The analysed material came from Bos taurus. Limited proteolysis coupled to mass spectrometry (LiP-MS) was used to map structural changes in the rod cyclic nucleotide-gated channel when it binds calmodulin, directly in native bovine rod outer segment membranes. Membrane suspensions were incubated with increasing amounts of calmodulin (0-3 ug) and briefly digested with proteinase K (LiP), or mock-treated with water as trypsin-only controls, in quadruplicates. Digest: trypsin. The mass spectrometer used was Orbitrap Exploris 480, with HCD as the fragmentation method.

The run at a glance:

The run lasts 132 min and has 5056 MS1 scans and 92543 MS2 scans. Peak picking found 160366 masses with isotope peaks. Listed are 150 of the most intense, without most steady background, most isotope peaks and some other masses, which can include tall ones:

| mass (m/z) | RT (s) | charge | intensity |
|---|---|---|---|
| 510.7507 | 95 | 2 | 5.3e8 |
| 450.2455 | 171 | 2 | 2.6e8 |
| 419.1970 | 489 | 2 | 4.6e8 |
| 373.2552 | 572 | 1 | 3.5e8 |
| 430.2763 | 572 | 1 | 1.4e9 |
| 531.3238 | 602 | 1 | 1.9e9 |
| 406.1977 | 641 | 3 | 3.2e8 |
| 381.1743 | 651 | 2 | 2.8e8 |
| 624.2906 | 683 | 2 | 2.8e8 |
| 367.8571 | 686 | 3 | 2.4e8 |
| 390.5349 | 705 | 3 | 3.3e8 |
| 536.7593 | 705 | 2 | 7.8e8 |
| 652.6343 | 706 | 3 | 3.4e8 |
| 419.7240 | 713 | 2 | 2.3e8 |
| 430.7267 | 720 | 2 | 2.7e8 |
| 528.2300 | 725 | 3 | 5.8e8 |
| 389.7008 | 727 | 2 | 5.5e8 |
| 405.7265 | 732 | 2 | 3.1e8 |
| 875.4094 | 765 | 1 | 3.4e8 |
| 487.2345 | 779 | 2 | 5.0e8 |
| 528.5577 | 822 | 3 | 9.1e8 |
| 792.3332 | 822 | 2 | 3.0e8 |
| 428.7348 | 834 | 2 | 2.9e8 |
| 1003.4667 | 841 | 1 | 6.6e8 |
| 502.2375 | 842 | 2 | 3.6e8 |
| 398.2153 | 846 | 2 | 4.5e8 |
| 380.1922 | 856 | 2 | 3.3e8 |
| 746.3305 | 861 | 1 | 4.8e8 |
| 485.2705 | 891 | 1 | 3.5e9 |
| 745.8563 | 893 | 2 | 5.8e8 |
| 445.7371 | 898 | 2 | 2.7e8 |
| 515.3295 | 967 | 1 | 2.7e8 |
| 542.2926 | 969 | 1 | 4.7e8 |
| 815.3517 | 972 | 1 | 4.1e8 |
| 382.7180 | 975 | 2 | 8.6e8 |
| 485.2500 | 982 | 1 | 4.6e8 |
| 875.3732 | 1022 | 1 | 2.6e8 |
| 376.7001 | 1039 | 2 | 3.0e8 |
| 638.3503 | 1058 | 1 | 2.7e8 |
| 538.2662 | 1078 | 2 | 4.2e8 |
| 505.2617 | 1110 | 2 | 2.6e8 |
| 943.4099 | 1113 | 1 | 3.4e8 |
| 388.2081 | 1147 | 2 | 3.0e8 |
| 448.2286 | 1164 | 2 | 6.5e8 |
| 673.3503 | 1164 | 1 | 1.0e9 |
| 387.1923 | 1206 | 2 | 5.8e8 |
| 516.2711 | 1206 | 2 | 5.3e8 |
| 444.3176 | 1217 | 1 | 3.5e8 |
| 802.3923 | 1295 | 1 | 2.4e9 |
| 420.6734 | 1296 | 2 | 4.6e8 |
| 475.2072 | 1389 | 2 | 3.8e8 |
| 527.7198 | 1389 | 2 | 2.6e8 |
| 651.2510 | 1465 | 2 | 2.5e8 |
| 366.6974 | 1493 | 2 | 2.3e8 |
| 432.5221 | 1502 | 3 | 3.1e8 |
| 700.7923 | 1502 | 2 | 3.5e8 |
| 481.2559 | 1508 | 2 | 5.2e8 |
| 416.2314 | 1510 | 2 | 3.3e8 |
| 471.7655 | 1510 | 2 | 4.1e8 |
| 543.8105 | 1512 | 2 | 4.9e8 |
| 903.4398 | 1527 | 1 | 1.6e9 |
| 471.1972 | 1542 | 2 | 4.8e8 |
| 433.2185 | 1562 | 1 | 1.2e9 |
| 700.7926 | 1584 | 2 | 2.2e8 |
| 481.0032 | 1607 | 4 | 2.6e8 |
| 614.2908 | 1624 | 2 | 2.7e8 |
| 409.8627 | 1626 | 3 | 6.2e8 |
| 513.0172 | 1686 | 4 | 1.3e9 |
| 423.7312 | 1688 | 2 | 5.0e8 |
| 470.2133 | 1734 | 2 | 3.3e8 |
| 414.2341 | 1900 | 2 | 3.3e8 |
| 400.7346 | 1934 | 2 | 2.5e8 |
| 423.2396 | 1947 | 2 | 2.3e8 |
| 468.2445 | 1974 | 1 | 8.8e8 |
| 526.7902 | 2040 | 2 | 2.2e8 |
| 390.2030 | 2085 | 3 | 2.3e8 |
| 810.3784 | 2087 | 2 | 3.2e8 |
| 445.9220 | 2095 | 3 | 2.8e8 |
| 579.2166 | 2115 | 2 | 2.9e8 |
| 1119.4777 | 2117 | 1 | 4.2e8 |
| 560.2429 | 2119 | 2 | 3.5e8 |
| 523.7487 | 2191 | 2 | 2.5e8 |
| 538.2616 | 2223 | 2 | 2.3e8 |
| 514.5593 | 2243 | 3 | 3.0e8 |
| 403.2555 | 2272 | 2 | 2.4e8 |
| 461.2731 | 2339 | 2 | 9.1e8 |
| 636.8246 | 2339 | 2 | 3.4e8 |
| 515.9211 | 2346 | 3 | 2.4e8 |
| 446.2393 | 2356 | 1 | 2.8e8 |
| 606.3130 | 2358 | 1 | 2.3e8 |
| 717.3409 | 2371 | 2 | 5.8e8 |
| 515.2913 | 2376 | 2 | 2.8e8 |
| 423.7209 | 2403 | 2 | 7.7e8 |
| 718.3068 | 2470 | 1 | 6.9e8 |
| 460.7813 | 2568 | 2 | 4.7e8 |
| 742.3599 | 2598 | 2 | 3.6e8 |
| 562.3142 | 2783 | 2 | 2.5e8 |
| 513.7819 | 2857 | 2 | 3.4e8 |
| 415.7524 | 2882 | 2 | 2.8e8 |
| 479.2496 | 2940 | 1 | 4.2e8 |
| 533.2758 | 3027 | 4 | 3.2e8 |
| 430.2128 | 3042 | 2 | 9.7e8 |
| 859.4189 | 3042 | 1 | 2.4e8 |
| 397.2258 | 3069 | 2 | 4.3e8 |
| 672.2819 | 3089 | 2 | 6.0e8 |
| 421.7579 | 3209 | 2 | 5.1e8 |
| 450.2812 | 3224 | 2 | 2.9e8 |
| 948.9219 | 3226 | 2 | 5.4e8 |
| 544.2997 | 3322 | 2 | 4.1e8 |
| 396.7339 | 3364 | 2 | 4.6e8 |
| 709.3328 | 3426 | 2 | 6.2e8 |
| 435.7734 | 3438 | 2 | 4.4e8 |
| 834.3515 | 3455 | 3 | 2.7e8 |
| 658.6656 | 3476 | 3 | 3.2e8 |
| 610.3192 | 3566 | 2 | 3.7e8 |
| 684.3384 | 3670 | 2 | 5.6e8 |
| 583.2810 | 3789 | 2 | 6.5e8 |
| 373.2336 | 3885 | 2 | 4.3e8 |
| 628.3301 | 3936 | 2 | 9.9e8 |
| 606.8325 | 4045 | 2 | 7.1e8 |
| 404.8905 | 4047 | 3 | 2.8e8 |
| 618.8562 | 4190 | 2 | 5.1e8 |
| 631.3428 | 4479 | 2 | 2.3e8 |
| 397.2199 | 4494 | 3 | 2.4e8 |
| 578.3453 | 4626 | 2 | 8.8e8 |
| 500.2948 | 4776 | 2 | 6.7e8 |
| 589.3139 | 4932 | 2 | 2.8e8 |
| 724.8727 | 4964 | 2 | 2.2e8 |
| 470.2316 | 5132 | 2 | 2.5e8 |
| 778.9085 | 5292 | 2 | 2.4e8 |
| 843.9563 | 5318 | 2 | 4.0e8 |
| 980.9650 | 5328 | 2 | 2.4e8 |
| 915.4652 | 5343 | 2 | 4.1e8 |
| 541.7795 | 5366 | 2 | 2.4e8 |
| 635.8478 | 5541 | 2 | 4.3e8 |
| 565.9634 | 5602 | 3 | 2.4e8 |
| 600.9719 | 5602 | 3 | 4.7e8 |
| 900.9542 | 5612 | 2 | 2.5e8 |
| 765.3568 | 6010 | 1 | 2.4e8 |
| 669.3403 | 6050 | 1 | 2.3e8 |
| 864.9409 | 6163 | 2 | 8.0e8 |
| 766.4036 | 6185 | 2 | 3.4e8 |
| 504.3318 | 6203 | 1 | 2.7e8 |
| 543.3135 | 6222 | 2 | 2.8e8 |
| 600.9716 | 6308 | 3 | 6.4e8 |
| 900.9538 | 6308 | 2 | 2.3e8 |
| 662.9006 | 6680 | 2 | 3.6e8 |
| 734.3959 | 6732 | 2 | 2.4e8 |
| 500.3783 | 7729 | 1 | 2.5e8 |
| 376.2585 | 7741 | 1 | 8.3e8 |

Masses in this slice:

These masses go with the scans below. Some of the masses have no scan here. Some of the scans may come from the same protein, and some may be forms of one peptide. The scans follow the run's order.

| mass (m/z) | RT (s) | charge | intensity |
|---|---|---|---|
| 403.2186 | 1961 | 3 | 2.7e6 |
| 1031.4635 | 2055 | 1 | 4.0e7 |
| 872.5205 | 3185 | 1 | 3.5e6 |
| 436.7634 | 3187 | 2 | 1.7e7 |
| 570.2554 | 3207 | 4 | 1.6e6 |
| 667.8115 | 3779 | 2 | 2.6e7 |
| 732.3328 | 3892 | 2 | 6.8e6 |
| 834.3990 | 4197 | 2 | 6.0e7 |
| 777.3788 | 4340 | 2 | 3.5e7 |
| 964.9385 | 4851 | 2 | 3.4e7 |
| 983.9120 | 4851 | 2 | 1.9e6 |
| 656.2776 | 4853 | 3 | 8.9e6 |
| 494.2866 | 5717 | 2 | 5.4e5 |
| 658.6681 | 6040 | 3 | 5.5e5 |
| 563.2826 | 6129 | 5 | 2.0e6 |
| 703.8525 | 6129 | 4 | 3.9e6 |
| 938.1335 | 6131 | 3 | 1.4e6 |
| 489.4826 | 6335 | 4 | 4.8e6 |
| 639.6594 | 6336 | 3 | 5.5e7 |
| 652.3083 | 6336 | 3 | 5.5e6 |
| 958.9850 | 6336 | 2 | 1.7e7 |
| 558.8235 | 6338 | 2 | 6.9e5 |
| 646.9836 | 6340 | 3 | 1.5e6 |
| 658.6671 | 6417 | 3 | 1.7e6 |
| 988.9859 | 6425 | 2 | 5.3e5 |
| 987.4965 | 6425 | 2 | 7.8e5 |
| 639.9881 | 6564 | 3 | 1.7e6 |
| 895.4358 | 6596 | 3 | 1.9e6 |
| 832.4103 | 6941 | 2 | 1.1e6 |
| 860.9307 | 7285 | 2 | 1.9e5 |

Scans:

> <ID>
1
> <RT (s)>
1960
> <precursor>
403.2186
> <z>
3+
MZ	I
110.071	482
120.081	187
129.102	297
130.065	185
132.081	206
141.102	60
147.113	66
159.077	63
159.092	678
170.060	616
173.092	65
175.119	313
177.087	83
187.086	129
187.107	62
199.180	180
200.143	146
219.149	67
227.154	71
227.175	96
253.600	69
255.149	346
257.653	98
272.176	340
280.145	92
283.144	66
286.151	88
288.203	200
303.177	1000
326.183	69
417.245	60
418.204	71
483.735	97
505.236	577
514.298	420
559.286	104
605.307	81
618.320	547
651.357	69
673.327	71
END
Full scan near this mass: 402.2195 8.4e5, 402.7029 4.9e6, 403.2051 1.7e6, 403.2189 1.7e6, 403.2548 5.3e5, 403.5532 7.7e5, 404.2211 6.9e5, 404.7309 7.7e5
Best hit: KIDAEHPELR (0.99)
Protein: Secernin-1 (SCRN1, P83939)
Peaks accounted for: 110.07 immonium H, 175.12 y1+, 257.65 y4++, 288.20 y2+, 326.18 y5++, 417.25 y3+, 483.74 y8++, 514.30 y4+, 651.36 y5+

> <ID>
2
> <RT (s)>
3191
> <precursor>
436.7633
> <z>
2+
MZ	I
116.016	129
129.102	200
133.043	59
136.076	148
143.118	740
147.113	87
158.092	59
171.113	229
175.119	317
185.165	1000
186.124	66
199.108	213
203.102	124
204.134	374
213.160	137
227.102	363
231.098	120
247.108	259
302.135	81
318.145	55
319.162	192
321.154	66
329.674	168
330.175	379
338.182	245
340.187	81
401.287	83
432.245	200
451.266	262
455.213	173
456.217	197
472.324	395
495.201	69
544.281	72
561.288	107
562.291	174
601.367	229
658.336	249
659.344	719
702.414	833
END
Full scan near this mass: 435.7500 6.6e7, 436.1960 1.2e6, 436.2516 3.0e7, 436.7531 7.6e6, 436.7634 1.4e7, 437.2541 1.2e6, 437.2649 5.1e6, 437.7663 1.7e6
Best hit: AVTEALIR (0.99)
Protein: Glutamine synthetase (GLUL, P15103)
Peaks accounted for: 143.12 a2+, 158.09 y1-NH3+, 171.11 b2+, 175.12 y1+, 302.14 int(TEA), 401.29 y3+, 472.32 y4+, 601.37 y5+, 702.41 y6+

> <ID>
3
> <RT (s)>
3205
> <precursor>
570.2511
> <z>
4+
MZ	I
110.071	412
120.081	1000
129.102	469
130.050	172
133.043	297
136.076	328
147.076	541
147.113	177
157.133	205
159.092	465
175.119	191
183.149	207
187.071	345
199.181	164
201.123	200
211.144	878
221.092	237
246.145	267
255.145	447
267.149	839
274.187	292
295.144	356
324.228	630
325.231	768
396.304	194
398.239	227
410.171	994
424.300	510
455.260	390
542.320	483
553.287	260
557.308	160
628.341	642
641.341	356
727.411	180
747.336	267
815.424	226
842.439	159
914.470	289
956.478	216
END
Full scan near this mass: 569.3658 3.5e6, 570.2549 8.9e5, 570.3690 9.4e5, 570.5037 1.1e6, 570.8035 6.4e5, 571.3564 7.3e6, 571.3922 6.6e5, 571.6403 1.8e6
Best hit: AAGHIC[Carbamidomethyl]HPLC[Carbamidomethyl]SSEGC[Carbamidomethyl]WGPGPK (0.90)
Protein: Receptor protein-tyrosine kinase (EGFR, A0A3Q1MHB0)
Peaks accounted for: 110.07 immonium H, 129.10 y1-H2O+, 133.04 immonium C(cam), 147.11 y1+, 159.09 immonium W, 398.24 y4+, 455.26 y5+, 641.34 y6+, 747.34 b7+

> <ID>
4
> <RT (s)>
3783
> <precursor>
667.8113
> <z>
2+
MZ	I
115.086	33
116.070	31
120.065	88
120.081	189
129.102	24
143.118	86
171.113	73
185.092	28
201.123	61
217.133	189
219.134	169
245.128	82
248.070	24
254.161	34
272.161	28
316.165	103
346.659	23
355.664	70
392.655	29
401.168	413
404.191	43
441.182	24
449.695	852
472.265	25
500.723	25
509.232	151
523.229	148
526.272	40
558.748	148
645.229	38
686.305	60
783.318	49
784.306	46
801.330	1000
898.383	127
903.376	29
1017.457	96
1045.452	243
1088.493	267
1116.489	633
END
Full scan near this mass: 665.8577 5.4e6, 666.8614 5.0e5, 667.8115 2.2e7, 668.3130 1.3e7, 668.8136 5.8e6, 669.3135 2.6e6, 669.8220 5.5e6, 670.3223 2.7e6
Best hit: RPSANC[Carbamidomethyl]DPFAVT (0.99)
Protein: Glutamine synthetase (GLUL, P15103)
Peaks accounted for: 120.07 y1+, 120.08 immonium F, 143.12 int(AV-CO), 171.11 int(AV), 185.09 int(PS), 201.12 y2-H2O+, 217.13 int(PF-CO), 219.13 y2+, 245.13 int(PF), 254.16 b2+, 272.16 y3-H2O+, 316.17 int(PFA), 392.66 b7-NH3++, 401.17 b7++, 441.18 b8-NH3++, 449.70 b8++, 523.23 b9++, 526.27 b5+, 558.75 b10++, 645.23 int(PSANC[Carbamidomethyl]D), 686.31 b6+, 783.32 b7-H2O+, 784.31 b7-NH3+, 801.33 b7+, 898.38 b8+, 1017.46 a9+, 1045.45 b9+, 1088.49 a10+, 1116.49 b10+

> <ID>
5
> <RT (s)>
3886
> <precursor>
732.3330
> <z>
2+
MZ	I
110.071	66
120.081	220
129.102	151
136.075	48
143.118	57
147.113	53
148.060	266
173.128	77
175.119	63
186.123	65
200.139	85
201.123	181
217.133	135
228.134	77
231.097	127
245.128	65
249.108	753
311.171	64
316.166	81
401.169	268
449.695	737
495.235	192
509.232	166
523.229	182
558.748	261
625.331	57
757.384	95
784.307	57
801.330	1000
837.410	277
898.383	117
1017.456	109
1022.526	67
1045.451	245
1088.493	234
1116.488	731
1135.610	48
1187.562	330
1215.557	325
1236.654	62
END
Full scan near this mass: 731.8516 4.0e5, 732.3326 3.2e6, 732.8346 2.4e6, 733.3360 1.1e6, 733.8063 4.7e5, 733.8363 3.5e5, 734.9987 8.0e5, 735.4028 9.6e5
Against scan 4, this peptide measures about 129.04 Da heavier. The peaks in common include that scan's b7+, b7++, b8+, b8++, b9+, b9++, b10+ and b10++. Moved by the same mass: that scan's y1+ to 249.11 (y2+ here).
Best hit: RPSANC[Carbamidomethyl]DPFAVTE (0.99)
Protein: Glutamine synthetase (GLUL, P15103)
Peaks accounted for: 120.08 immonium F, 148.06 y1+, 173.13 int(VT-CO), 201.12 int(VT), 217.13 int(PF-CO), 231.10 y2-H2O+, 245.13 int(PF), 249.11 y2+, 316.17 int(PFA), 401.17 b7++, 449.70 b8++, 523.23 b9++, 558.75 b10++, 784.31 b7-NH3+, 801.33 b7+, 898.38 b8+, 1017.46 a9+, 1045.45 b9+, 1088.49 a10+, 1116.49 b10+, 1187.56 a11+, 1215.56 b11+

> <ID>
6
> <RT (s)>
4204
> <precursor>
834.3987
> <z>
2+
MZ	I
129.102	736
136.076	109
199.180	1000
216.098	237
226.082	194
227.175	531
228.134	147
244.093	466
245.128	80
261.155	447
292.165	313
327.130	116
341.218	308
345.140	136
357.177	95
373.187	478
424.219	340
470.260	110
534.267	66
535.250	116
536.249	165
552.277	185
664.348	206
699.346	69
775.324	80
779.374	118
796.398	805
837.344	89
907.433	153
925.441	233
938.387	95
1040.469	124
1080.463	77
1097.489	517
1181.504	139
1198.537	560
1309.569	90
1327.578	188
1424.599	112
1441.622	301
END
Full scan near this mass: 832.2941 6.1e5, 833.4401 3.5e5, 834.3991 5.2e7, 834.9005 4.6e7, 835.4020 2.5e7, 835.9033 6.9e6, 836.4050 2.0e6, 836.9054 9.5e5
Best hit: LLNETGDEPFQYKN (0.99)
Protein: Glutamine synthetase (GLUL, P15103)
Peaks accounted for: 136.08 immonium Y, 199.18 a2+, 216.10 int(NE-CO), 226.08 int(NE-H2O), 227.18 b2+, 228.13 int(LN), 244.09 int(NE), 245.13 int(PF), 261.16 y2+, 292.17 int(YK), 327.13 int(NET-H2O), 341.22 b3+, 345.14 int(NET), 357.18 int(LNE), 373.19 int(PFQ), 424.22 y3+, 470.26 b4+, 534.27 y4-H2O+, 535.25 y4-NH3+, 536.25 int(PFQY), 552.28 y4+, 664.35 int(PFQYK), 699.35 y5+, 779.37 y6-NH3+, 796.40 y6+, 907.43 y7-H2O+, 925.44 y7+, 1040.47 y8+, 1080.46 y9-NH3+, 1097.49 y9+, 1181.50 y10-NH3+, 1198.54 y10+, 1309.57 y11-H2O+, 1327.58 y11+, 1424.60 y12-NH3+, 1441.62 y12+

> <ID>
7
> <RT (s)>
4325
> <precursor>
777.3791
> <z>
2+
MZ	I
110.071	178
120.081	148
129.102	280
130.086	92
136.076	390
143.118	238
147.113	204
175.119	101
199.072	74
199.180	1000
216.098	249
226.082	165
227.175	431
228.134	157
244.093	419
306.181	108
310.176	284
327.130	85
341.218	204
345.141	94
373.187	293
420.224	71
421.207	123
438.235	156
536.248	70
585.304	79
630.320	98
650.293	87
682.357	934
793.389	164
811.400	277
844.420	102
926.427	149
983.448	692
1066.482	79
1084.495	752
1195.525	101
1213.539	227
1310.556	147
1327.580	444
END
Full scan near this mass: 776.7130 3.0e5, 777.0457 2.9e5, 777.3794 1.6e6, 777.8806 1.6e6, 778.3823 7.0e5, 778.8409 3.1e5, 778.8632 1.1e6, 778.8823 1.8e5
Against scan 6, this peptide measures about 114.04 Da lighter. The peaks in common include scan 6's b2+ and b3+. Moved by the same mass: scan 6's y2+ to 147.11 (y1+ here), y3+ to 310.18 (y2+ here), y4+ to 438.24 (y3+ here), y5+ to 585.30 (y4+ here), y6+ to 682.36 (y5+ here).
Best hit: LLNETGDEPFQYK (0.99)
Protein: Glutamine synthetase (GLUL, P15103)
Peaks accounted for: 120.08 immonium F, 129.10 y1-H2O+, 130.09 y1-NH3+, 136.08 immonium Y, 147.11 y1+, 199.18 a2+, 216.10 int(NE-CO), 226.08 int(NE-H2O), 227.18 b2+, 228.13 int(LN), 244.09 int(NE), 310.18 y2+, 327.13 int(NET-H2O), 341.22 b3+, 345.14 int(NET), 373.19 int(PFQ), 420.22 y3-H2O+, 421.21 y3-NH3+, 438.24 y3+, 536.25 int(PFQY), 585.30 y4+, 682.36 y5+, 793.39 y6-H2O+, 811.40 y6+, 926.43 y7+, 983.45 y8+, 1066.48 y9-H2O+, 1084.50 y9+, 1195.53 y10-H2O+, 1213.54 y10+, 1310.56 y11-NH3+, 1327.58 y11+

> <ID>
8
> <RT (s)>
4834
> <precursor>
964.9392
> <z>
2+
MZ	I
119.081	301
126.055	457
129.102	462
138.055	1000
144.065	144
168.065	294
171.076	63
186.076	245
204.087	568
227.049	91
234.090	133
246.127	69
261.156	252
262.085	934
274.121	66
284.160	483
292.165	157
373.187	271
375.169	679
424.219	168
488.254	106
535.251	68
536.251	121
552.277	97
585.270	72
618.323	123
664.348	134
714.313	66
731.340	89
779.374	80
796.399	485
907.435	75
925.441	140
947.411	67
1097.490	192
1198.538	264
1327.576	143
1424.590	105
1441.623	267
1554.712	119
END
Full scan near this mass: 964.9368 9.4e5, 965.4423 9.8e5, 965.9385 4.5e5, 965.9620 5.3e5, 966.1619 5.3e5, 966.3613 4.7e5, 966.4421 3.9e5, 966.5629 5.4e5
Against scan 6, this peptide measures about 261.08 Da heavier. Recurring here: scan 6's y3+, y4+, y6+, y7+, y9+, y10+, y11+ and y12+. Moved by the same mass: that scan's b2+ to 488.25 (b4+ here), b4+ to 731.34 (b6+ here).
Best hit: TC[Carbamidomethyl]LLNETGDEPFQYKN (0.99)
Protein: Glutamine synthetase (GLUL, P15103)
Peaks accounted for: 234.09 a2+, 246.13 int(C[Carbamidomethyl]L-CO), 261.16 y2+, 262.09 b2+, 274.12 int(C[Carbamidomethyl]L), 292.17 int(YK), 373.19 int(PFQ), 375.17 b3+, 424.22 y3+, 488.25 b4+, 535.25 y4-NH3+, 536.25 int(PFQY), 552.28 y4+, 585.27 b5-NH3+, 664.35 int(PFQYK), 714.31 b6-NH3+, 731.34 b6+, 779.37 y6-NH3+, 796.40 y6+, 907.44 y7-H2O+, 925.44 y7+, 1097.49 y9+, 1198.54 y10+, 1327.58 y11+, 1424.59 y12-NH3+, 1441.62 y12+, 1554.71 y13+

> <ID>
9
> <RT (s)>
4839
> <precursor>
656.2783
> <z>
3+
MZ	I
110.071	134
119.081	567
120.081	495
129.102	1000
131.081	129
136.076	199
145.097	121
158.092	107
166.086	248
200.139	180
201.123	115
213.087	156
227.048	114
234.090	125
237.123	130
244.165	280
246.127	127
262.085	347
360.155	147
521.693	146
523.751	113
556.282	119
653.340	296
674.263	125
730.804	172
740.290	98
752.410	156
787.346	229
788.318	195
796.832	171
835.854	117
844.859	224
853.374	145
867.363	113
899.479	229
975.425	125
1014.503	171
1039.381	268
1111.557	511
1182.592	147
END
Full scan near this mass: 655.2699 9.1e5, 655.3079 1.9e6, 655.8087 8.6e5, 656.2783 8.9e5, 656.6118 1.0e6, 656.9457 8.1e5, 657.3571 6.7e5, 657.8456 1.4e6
Best hit: no reliable match

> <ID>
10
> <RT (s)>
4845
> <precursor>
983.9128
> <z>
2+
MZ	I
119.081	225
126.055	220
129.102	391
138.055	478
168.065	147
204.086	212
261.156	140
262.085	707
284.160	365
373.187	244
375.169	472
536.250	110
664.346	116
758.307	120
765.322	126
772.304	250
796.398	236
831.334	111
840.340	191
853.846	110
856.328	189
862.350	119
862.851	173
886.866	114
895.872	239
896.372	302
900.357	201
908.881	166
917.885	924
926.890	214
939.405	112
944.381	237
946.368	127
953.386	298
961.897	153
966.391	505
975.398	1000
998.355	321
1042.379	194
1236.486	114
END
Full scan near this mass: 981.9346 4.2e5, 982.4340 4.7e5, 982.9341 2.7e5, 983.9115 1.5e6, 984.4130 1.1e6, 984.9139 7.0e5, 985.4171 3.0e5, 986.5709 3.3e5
Best hit: TC[Carbamidomethyl]LLNETGDEPFQYKN with a calcium ion in place of two protons (+37.947 Da); the site is not settled (0.40); else other (0.60)
Protein: Glutamine synthetase (GLUL, P15103), if the peptide is right
Peaks accounted for: 261.16 y2+, 262.09 b2+, 373.19 int(PFQ), 375.17 b3+, 536.25 int(PFQY), 664.35 int(PFQYK), 796.40 y6+, 908.88 b15-H2O++, 917.89 b15++, 946.37 y7-NH3+, 975.40 prec-NH3++, 1236.49 y10+

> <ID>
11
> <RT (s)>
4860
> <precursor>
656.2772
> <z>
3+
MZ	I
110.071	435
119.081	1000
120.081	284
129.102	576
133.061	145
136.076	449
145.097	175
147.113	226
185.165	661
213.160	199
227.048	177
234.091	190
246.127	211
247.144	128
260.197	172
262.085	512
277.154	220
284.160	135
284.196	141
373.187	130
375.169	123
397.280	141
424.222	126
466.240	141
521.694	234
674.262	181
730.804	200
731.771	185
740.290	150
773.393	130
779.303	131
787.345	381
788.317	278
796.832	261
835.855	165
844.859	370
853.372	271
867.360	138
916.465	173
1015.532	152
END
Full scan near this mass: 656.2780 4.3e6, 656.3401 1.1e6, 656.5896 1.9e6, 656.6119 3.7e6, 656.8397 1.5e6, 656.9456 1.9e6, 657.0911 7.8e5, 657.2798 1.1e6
Best hit: TC[Carbamidomethyl]LLNETGDEPFQYKN plus a calcium ion in place of two protons (+37.947 Da), site not determined (0.40); else other (0.60)
Protein: Glutamine synthetase (GLUL, P15103), if the peptide is right
Peaks accounted for: 120.08 immonium F, 133.06 y1+, 136.08 immonium Y, 234.09 a2+, 262.09 b2+, 373.19 int(PFQ), 375.17 b3+, 424.22 y3+, 674.26 y11-H2O++, 731.77 y12-NH3++, 740.29 y12++, 788.32 y13-NH3++, 796.83 y13++, 844.86 y14-NH3++, 853.37 y14++

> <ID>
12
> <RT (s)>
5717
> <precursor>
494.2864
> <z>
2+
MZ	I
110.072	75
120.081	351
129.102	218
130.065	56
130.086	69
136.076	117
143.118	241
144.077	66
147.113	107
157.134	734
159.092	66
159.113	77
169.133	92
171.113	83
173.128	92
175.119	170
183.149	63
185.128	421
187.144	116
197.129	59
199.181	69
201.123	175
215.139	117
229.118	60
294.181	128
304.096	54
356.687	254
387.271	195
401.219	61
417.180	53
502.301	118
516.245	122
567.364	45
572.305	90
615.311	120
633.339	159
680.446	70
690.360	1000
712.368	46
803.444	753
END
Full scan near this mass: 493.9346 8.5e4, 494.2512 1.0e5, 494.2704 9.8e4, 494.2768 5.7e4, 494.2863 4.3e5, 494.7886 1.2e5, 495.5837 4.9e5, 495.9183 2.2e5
Best hit: ALLGMDLVR (0.99)
Protein: Secernin-1 (SCRN1, P83939) (or a close relative)
Peaks accounted for: 143.12 int(LG-CO), 157.13 a2+, 171.11 int(LG), 175.12 y1+, 185.13 b2+, 201.12 int(DL-CO), 229.12 int(DL), 304.10 int(GMD), 387.27 y3+, 417.18 int(LGMD), 502.30 y4+, 633.34 y5+, 690.36 y6+, 803.44 y7+

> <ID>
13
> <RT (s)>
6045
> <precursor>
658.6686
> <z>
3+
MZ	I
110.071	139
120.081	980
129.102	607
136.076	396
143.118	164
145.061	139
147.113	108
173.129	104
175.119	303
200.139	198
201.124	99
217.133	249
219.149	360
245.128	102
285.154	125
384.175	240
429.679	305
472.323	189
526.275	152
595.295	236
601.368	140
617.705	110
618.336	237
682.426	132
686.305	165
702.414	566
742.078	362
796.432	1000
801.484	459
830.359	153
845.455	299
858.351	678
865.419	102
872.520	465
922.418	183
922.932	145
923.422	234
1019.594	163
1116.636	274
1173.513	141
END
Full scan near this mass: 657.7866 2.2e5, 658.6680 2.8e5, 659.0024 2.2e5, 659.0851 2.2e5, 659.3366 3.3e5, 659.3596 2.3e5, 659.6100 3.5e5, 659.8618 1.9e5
Against scan 2, this peptide measures about 1101.47 Da heavier. The peaks in common include that scan's y1+, y4+, y5+ and y6+.
Best hit: RPSANC[Carbamidomethyl]D[Carbamidomethyl]PFAVTEALIR (0.90)
Protein: Glutamine synthetase (GLUL, P15103)
Peaks accounted for: 120.08 immonium F, 173.13 int(VT-CO), 175.12 y1+, 201.12 int(VT), 217.13 int(PF-CO), 245.13 int(PF), 429.68 b7++, 472.32 y4+, 526.28 b5+, 601.37 y5+, 686.31 b6+, 702.41 y6+, 801.48 y7+, 830.36 a7+, 858.35 b7+, 872.52 y8+, 1019.59 y9+, 1116.64 y10+, 1173.51 b10+

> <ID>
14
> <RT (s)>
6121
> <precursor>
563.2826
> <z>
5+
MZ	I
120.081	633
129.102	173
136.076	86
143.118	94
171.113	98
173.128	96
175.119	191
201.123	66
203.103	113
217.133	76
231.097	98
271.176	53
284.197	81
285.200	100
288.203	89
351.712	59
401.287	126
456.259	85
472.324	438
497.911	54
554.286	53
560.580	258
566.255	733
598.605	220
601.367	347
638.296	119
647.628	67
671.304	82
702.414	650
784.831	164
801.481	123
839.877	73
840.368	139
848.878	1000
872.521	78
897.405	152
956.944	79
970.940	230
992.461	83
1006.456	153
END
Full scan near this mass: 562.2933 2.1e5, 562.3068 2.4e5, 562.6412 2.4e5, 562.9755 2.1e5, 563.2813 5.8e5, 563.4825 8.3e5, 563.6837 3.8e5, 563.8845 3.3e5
Compared with scan 13, the neutral mass is about 838.39 Da heavier. Recurring here: that scan's y1+, y4+, y5+, y6+, y7+ and y8+. Shifted by that mass, divided by the ion's charge: scan 13's b7++ to 848.88 (b14++ here).
Best hit: KGYFEDRRPSANC[Carbamidomethyl]DPFAVTEALIR (0.90)
Protein: Glutamine synthetase (GLUL, P15103)
Peaks accounted for: 120.08 immonium F, 136.08 immonium Y, 143.12 int(AV-CO), 171.11 int(AV), 173.13 int(VT-CO), 175.12 y1+, 201.12 int(VT), 203.10 int(TE-CO), 231.10 int(TE), 271.18 y2-NH3+, 288.20 y2+, 351.71 y6++, 401.29 y3+, 472.32 y4+, 566.26 b14+++, 598.61 b15+++, 601.37 y5+, 647.63 b16+++, 671.30 b17+++, 702.41 y6+, 801.48 y7+, 839.88 b14-H2O++, 840.37 b14-NH3++, 848.88 b14++, 872.52 y8+, 897.41 b15++, 970.94 b16++, 1006.46 b17++

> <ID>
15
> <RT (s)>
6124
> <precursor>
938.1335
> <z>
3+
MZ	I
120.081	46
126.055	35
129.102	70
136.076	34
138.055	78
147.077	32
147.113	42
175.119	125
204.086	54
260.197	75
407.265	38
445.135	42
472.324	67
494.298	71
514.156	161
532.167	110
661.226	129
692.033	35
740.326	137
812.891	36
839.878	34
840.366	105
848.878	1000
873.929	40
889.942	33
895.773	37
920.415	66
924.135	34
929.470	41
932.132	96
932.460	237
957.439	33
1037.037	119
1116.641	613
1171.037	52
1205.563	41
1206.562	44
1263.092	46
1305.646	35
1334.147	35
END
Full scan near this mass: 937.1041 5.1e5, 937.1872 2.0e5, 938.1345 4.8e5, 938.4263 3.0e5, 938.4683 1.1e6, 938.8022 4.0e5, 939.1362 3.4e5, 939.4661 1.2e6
The same neutral mass as scan 14, at another charge and at about the same time. Recurring here: scan 14's b14++, y1+ and y4+.
Best hit: KGYFEDRRPSANC[Carbamidomethyl]DPFAVTEALIR (0.90)
Protein: Glutamine synthetase (GLUL, P15103)
Peaks accounted for: 120.08 immonium F, 136.08 immonium Y, 175.12 y1+, 472.32 y4+, 740.33 b6+, 839.88 b14-H2O++, 840.37 b14-NH3++, 848.88 b14++, 932.13 prec-H2O+++, 932.46 prec-NH3+++, 1037.04 y18++, 1116.64 y10+, 1171.04 b20++, 1206.56 b21++, 1263.09 b22++

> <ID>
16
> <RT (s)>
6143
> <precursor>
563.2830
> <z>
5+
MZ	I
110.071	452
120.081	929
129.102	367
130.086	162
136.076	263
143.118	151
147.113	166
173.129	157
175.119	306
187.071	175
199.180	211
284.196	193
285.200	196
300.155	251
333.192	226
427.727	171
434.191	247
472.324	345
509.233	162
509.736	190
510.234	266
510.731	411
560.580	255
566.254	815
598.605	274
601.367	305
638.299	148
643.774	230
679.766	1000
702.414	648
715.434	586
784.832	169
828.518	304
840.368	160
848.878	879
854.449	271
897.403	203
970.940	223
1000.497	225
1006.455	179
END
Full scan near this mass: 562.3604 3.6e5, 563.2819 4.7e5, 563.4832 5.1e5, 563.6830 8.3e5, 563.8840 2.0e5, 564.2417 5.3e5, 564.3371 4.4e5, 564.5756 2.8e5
Same neutral mass as scan 15, in a different charge state and at about the same time. Shared peaks include scan 15's b14++, y1+ and y4+.
Best hit: KGYFEDRRPSANC[Carbamidomethyl]DPFAVTEALIR (0.90)
Protein: Glutamine synthetase (GLUL, P15103)
Peaks accounted for: 120.08 immonium F, 136.08 immonium Y, 175.12 y1+, 472.32 y4+, 566.25 b14+++, 598.61 b15+++, 601.37 y5+, 702.41 y6+, 840.37 b14-NH3++, 848.88 b14++, 897.40 b15++, 970.94 b16++, 1006.46 b17++

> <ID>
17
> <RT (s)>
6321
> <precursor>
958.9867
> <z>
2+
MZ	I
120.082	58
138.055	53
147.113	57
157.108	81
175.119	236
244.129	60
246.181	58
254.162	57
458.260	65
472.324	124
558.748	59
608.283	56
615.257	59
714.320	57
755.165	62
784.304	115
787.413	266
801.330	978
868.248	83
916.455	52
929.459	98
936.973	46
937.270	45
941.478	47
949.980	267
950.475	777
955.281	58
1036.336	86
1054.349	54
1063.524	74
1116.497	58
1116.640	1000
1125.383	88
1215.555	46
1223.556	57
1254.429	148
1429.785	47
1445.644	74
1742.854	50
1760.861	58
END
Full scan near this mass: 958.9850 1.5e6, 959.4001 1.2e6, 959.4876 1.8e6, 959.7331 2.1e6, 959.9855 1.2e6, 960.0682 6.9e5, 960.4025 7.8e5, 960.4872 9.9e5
Relative to scan 13, this peptide measures about 57.03 Da lighter. Recurring here: that scan's y1+, y4+ and y10+. Shifted by that mass: that scan's b7+ to 801.33, b10+ to 1116.50.
Best hit: RPSANC[Carbamidomethyl]DPFAVTEALIR (0.90)
Protein: Glutamine synthetase (GLUL, P15103)
Peaks accounted for: 120.08 immonium F, 157.11 y1-H2O+, 175.12 y1+, 254.16 b2+, 472.32 y4+, 558.75 b10++, 608.28 b11++, 714.32 b13-H2O++, 784.30 b7-NH3+, 801.33 b7+, 949.98 prec-H2O++, 950.48 prec-NH3++, 1116.50 b10+, 1116.64 y10+, 1215.56 b11+, 1445.64 b13+, 1742.85 b16+, 1760.86 y16+

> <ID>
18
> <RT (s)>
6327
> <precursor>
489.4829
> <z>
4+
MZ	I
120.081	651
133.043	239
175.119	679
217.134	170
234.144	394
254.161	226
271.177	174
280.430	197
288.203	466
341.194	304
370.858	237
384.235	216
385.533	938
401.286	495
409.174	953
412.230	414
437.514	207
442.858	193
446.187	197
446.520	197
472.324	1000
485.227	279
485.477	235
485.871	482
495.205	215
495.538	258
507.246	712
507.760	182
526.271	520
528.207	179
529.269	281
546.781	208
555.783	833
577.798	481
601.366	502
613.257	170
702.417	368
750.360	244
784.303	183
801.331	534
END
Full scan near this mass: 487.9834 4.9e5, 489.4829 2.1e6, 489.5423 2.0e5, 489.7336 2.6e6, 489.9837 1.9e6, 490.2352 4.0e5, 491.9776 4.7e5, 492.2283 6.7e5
Best hit: unknown

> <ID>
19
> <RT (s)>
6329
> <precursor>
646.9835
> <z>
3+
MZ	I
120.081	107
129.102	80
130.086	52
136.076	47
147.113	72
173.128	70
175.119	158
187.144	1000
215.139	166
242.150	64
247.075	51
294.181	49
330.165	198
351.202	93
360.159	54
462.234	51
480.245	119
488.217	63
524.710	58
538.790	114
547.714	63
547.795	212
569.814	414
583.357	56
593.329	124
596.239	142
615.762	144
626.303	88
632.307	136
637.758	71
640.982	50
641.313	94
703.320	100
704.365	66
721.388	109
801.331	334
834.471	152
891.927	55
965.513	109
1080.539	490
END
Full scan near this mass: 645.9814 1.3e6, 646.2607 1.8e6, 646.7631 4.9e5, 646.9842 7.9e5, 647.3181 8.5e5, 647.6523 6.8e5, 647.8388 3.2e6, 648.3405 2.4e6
Best hit: none found

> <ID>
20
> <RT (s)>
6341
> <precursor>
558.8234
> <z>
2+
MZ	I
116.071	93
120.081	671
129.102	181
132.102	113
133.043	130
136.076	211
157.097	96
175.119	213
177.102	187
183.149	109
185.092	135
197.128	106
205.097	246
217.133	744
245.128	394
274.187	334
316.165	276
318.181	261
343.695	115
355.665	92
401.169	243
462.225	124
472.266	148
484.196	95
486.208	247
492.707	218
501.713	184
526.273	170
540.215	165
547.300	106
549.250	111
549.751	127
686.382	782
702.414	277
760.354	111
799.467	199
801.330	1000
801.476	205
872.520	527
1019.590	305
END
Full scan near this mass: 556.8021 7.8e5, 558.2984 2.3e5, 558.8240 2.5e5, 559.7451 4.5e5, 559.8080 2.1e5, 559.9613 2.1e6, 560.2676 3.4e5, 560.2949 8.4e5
Relative to scan 13, this peptide measures about 857.35 Da lighter. Shared peaks include that scan's y1+, y6+, y7+, y8+ and y9+. Moved by the same mass: that scan's b10+ to 316.17 (b3+ here).
Best hit: PFAVTEALIR (0.99)
Protein: Glutamine synthetase (GLUL, P15103)
Peaks accounted for: 120.08 immonium F, 175.12 y1+, 217.13 a2+, 245.13 b2+, 316.17 b3+, 318.18 int(FAV), 702.41 y6+, 801.48 y7+, 872.52 y8+, 1019.59 y9+

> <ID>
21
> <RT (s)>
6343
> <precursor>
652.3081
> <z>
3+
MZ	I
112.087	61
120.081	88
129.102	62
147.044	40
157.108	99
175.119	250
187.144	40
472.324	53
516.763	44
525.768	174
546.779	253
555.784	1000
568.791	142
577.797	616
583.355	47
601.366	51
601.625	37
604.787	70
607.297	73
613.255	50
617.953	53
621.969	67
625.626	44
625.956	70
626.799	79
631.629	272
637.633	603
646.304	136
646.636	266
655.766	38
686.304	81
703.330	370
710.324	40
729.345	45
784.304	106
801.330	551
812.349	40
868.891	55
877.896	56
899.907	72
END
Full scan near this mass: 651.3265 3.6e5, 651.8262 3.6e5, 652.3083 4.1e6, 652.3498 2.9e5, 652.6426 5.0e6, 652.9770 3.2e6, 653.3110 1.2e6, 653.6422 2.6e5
Best hit: no peptide assigned

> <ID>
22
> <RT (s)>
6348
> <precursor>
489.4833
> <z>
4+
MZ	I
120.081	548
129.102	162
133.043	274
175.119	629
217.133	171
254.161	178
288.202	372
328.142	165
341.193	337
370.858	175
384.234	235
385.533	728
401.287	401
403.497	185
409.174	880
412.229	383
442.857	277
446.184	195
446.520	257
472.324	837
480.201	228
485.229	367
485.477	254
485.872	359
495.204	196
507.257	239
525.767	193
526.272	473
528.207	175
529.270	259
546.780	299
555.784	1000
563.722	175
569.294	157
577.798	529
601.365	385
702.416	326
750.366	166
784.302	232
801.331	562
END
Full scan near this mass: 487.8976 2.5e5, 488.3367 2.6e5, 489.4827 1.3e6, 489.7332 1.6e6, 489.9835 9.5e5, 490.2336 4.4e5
Best hit: no confident match

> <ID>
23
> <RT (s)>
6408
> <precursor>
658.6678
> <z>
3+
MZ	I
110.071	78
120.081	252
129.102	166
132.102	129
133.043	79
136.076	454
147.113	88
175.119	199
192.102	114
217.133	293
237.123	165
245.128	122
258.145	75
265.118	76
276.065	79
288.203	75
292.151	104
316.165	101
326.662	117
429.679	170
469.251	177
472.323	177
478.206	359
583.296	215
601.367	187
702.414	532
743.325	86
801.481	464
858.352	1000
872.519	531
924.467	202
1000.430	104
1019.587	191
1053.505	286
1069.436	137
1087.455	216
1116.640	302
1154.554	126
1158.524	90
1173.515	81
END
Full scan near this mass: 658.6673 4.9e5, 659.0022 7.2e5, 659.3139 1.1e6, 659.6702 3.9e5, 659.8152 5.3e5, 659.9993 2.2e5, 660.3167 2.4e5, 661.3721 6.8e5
The same precursor as scan 13, but 6 min later. A modification may sit on another residue here, which would move the fragments between the two sites. Shared peaks include scan 13's y1+, y4+, y5+, y6+, y7+, y8+, y9+ and y10+.
Best hit: [Carbamidomethyl]-RPSANC[Carbamidomethyl]DPFAVTEALIR (0.70); else other (0.30)
Protein: Glutamine synthetase (GLUL, P15103), if the peptide is right
Peaks accounted for: 120.08 immonium F, 133.04 immonium C(cam), 175.12 y1+, 217.13 int(PF-CO), 245.13 int(PF), 276.07 int(C[Carbamidomethyl]D), 288.20 y2+, 292.15 b5++, 316.17 int(PFA), 429.68 b7++, 469.25 b4+, 472.32 y4+, 478.21 b8++, 583.30 b5+, 601.37 y5+, 702.41 y6+, 743.33 b6+, 801.48 y7+, 858.35 b7+, 872.52 y8+, 1019.59 y9+, 1116.64 y10+, 1173.52 b10+

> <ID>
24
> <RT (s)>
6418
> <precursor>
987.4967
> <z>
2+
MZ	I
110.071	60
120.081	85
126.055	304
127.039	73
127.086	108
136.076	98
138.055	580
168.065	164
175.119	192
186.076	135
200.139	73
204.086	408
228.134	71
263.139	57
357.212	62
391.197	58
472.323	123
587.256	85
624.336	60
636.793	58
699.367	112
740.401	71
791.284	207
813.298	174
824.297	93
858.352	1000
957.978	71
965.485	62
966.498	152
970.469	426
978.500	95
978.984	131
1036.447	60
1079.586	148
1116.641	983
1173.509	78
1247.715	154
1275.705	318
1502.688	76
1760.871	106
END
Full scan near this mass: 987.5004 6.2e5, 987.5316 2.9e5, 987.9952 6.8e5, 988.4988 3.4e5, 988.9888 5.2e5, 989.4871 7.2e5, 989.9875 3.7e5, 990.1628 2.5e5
Best hit: [Carbamidomethyl]-RPSANC[Carbamidomethyl]DPFAVTEALIR (0.35); else other (0.65)
Protein: Glutamine synthetase (GLUL, P15103), if the peptide is right
Peaks accounted for: 120.08 immonium F, 175.12 y1+, 472.32 y4+, 587.26 b10++, 636.79 b11++, 858.35 b7+, 978.50 prec-H2O++, 978.98 prec-NH3++, 1116.64 y10+, 1173.51 b10+, 1760.87 y16+

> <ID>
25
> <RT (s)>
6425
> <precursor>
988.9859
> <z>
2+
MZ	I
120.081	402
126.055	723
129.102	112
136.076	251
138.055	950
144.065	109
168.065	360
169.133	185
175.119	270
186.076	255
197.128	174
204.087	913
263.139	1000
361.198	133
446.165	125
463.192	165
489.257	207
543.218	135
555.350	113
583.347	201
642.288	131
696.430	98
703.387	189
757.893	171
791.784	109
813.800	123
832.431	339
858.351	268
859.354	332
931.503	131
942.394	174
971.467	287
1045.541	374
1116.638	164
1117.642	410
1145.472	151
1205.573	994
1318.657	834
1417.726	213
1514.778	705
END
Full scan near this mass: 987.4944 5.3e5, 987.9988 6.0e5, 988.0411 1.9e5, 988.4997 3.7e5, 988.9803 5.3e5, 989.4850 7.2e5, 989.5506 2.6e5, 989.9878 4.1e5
Best hit: FSNNPVLC[Carbamidomethyl]NVETIQWR (0.99)
Protein: Receptor protein-tyrosine kinase (EGFR, A0A3Q1MHB0)
Peaks accounted for: 120.08 immonium F, 169.13 int(PV-CO), 175.12 y1+, 197.13 int(PV), 361.20 y2+, 446.17 b4-NH3+, 463.19 b4+, 489.26 y3+, 543.22 b5-NH3+, 642.29 b6-NH3+, 703.39 y5+, 757.89 y12++, 832.43 y6+, 931.50 y7+, 1045.54 y8+, 1205.57 y9+, 1318.66 y10+, 1417.73 y11+, 1514.78 y12+

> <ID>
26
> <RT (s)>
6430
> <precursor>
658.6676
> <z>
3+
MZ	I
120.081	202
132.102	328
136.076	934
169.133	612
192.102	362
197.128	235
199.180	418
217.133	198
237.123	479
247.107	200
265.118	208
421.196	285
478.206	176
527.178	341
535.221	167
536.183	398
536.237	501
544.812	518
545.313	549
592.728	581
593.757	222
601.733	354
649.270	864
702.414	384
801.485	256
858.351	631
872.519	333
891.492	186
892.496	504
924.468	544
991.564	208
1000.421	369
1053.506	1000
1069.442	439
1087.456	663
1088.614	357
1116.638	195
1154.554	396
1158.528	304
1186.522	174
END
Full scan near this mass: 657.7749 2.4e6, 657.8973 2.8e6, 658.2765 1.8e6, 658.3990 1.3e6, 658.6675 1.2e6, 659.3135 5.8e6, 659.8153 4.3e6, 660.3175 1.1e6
Best hit: [Carbamidomethyl]-RPSANC[Carbamidomethyl]DPFAVTEALIR (0.30); else other (0.70)
Protein: Glutamine synthetase (GLUL, P15103), if the peptide is right
Peaks accounted for: 120.08 immonium F, 478.21 b8++, 702.41 y6+, 801.49 y7+, 858.35 b7+, 872.52 y8+, 1116.64 y10+

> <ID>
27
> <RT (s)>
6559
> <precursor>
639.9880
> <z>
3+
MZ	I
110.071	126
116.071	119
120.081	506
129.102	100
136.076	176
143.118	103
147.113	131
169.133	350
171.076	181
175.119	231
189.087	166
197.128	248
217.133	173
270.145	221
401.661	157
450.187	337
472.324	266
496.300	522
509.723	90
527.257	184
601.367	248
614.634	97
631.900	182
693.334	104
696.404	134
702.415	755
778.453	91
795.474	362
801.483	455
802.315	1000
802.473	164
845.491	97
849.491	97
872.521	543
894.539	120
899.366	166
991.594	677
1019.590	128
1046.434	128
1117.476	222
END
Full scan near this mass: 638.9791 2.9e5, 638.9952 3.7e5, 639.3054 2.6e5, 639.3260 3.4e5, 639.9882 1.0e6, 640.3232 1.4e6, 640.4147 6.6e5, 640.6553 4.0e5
Compared with scan 17, this peptide measures about 0.98 Da heavier. The peaks in common include that scan's y1+ and y4+. Moved by the same mass: that scan's b7+ to 802.32, b10+ to 1117.48.
Best hit: RPSAN[Deamidated]C[Carbamidomethyl]DPFAVTEALIR (0.95)
Protein: Glutamine synthetase (GLUL, P15103)
Peaks accounted for: 120.08 immonium F, 175.12 y1+, 401.66 b7++, 450.19 b8++, 472.32 y4+, 527.26 b5+, 601.37 y5+, 702.42 y6+, 801.48 y7+, 802.32 b7+, 872.52 y8+, 899.37 b8+, 1019.59 y9+, 1046.43 b9+, 1117.48 b10+

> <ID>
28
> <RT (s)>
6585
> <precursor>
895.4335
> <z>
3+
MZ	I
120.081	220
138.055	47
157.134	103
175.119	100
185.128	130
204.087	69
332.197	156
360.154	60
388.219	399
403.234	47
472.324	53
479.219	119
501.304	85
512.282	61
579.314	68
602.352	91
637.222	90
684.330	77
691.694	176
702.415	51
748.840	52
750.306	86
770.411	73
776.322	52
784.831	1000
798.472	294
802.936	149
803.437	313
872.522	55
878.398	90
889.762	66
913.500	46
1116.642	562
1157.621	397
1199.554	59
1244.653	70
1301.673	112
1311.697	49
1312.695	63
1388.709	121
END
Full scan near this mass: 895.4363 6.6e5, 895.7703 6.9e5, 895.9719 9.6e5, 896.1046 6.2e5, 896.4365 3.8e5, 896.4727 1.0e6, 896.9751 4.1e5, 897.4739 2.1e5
Against scan 14, this peptide measures about 128.10 Da lighter. Shared peaks include scan 14's y1+, y4+, y6+ and y8+. Shifted by that mass, divided by the ion's charge: scan 14's b14++ to 784.83 (b13++ here).
Best hit: GYFEDRRPSANC[Carbamidomethyl]DPFAVTEALIR (0.60); else other (0.40)
Protein: Glutamine synthetase (GLUL, P15103), if the peptide is right
Peaks accounted for: 120.08 immonium F, 175.12 y1+, 360.15 int(DPF), 472.32 y4+, 702.42 y6+, 776.32 b13-NH3++, 784.83 b13++, 872.52 y8+, 889.76 prec-NH3+++, 1116.64 y10+
Further peaks fit a co-eluting peptide: AIFASGSPFDPVTLPSGK (2+), giving 185.13 b2+, 332.20 b3+, 388.22 y4+, 403.23 b4+, 501.30 y5+, 602.35 y6+, 798.47 y8+, 913.50 y9+, 1157.62 y11+, 1244.65 y12+, 1301.67 y13+, 1388.71 y14+

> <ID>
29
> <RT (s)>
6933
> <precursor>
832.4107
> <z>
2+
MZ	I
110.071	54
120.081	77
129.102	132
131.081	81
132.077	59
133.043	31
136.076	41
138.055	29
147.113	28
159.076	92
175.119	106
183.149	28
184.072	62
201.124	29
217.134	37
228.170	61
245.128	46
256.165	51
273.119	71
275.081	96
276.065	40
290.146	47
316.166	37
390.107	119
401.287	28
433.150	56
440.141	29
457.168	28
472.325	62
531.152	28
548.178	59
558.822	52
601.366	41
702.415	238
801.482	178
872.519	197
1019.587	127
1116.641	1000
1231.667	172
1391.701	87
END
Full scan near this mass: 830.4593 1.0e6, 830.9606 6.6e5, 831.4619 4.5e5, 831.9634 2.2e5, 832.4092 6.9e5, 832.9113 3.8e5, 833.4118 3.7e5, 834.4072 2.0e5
Relative to scan 17, the neutral mass is about 253.15 Da lighter. Shared peaks include scan 17's y1+, y4+ and y10+. Shifted by that mass: that scan's b7+ to 548.18 (b5+ here).
Best hit: SANC[Carbamidomethyl]DPFAVTEALIR (0.99)
Protein: Glutamine synthetase (GLUL, P15103)
Peaks accounted for: 120.08 immonium F, 131.08 a2+, 133.04 immonium C(cam), 159.08 b2+, 175.12 y1+, 201.12 int(VT), 217.13 int(PF-CO), 245.13 int(PF), 273.12 b3+, 275.08 int(NC[Carbamidomethyl]), 276.07 int(C[Carbamidomethyl]D), 316.17 int(PFA), 390.11 int(NC[Carbamidomethyl]D), 401.29 y3+, 433.15 b4+, 472.33 y4+, 531.15 b5-NH3+, 548.18 b5+, 558.82 y10++, 601.37 y5+, 702.42 y6+, 801.48 y7+, 872.52 y8+, 1019.59 y9+, 1116.64 y10+, 1231.67 y11+, 1391.70 y12+

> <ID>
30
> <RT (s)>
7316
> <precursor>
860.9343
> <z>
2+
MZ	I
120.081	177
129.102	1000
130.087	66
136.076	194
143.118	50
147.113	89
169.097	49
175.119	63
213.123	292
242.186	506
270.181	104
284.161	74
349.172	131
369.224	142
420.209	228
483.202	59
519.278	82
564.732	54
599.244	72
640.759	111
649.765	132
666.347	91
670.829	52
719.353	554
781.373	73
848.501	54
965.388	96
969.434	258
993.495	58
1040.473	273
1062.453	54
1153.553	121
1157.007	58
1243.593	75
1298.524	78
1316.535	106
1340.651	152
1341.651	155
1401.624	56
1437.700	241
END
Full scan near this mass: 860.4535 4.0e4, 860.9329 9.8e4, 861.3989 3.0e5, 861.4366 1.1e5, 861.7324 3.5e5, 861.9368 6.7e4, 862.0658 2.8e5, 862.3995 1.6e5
Best hit: [Acetyl]-AVAPPSYC[Carbamidomethyl]FVAFPPR (0.90)
Protein: Secernin-1 (SCRN1, P83939)
Peaks accounted for: 120.08 immonium F, 136.08 immonium Y, 175.12 y1+, 213.12 b2+, 284.16 b3+, 369.22 y3+, 670.83 y11++, 719.35 y12++, 993.50 y8+, 1243.59 y10+, 1340.65 y11+, 1341.65 y11+ isotope, 1437.70 y12+

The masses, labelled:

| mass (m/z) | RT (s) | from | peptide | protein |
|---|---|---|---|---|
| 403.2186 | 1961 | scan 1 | KIDAEHPELR | SCRN1 |
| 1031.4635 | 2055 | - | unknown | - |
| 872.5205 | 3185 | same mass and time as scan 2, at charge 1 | AVTEALIR | GLUL |
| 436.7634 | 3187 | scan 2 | AVTEALIR | GLUL |
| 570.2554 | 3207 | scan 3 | AAGHIC[Carbamidomethyl]HPLC[Carbamidomethyl]SSEGC[Carbamidomethyl]WGPGPK | EGFR |
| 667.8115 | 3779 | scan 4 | RPSANC[Carbamidomethyl]DPFAVT | GLUL |
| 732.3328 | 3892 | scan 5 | RPSANC[Carbamidomethyl]DPFAVTE | GLUL |
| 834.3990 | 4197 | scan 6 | LLNETGDEPFQYKN | GLUL |
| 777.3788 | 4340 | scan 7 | LLNETGDEPFQYK | GLUL |
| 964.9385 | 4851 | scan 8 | TC[Carbamidomethyl]LLNETGDEPFQYKN | GLUL |
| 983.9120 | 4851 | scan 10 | TC[Carbamidomethyl]LLNETGDEPFQYKN + a calcium ion in place of two protons (+37.947 Da) (site open) (only a guess) | GLUL, if the peptide is right |
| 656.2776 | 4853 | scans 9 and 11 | TC[Carbamidomethyl]LLNETGDEPFQYKN + a calcium ion in place of two protons (+37.947 Da) (site open) (only a guess) | GLUL, if the peptide is right |
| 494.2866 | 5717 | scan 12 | ALLGMDLVR | SCRN1 (or a close relative) |
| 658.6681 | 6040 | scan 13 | RPSANC[Carbamidomethyl]D[Carbamidomethyl]PFAVTEALIR | GLUL |
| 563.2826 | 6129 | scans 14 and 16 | KGYFEDRRPSANC[Carbamidomethyl]DPFAVTEALIR | GLUL |
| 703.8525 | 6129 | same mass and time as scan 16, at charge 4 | KGYFEDRRPSANC[Carbamidomethyl]DPFAVTEALIR | GLUL |
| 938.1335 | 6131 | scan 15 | KGYFEDRRPSANC[Carbamidomethyl]DPFAVTEALIR | GLUL |
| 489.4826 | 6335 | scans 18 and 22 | unknown | - |
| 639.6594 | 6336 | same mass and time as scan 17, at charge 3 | RPSANC[Carbamidomethyl]DPFAVTEALIR | GLUL |
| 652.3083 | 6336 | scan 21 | unknown | - |
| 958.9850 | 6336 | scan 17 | RPSANC[Carbamidomethyl]DPFAVTEALIR | GLUL |
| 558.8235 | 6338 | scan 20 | PFAVTEALIR | GLUL |
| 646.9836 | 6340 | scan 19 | unknown | - |
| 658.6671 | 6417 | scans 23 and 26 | [Carbamidomethyl]-RPSANC[Carbamidomethyl]DPFAVTEALIR (uncertain) | GLUL, if the peptide is right |
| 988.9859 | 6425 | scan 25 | FSNNPVLC[Carbamidomethyl]NVETIQWR | EGFR |
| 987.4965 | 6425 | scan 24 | [Carbamidomethyl]-RPSANC[Carbamidomethyl]DPFAVTEALIR (only a guess) | GLUL, if the peptide is right |
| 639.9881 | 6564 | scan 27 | RPSAN[Deamidated]C[Carbamidomethyl]DPFAVTEALIR | GLUL |
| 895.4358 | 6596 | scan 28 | GYFEDRRPSANC[Carbamidomethyl]DPFAVTEALIR (uncertain) | GLUL, if the peptide is right |
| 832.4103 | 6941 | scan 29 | SANC[Carbamidomethyl]DPFAVTEALIR | GLUL |
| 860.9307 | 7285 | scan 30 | [Acetyl]-AVAPPSYC[Carbamidomethyl]FVAFPPR | SCRN1 |

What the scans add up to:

- Scans 1, 12 and 30: 3 peptides of Secernin-1 (SCRN1, P83939). These scans cover residues 2-16, 106-114 and 196-205 of its 414 residues. 1 of the peptides could also come from a close relative.
- Scans 2, 4, 5, 6, 7, 8, 13, 14, 15, 16, 17, 20, 27 and 29: 10 peptides of Glutamine synthetase (GLUL, P15103). These scans cover residues 334-373 of its 373 residues. Scans 10, 11, 23, 24, 26 and 28 may belong here too.
- Scans 3 and 25: 2 peptides of Receptor protein-tyrosine kinase (EGFR, A0A3Q1MHB0). These scans cover residues 150-165 and 501-521 of its 1209 residues.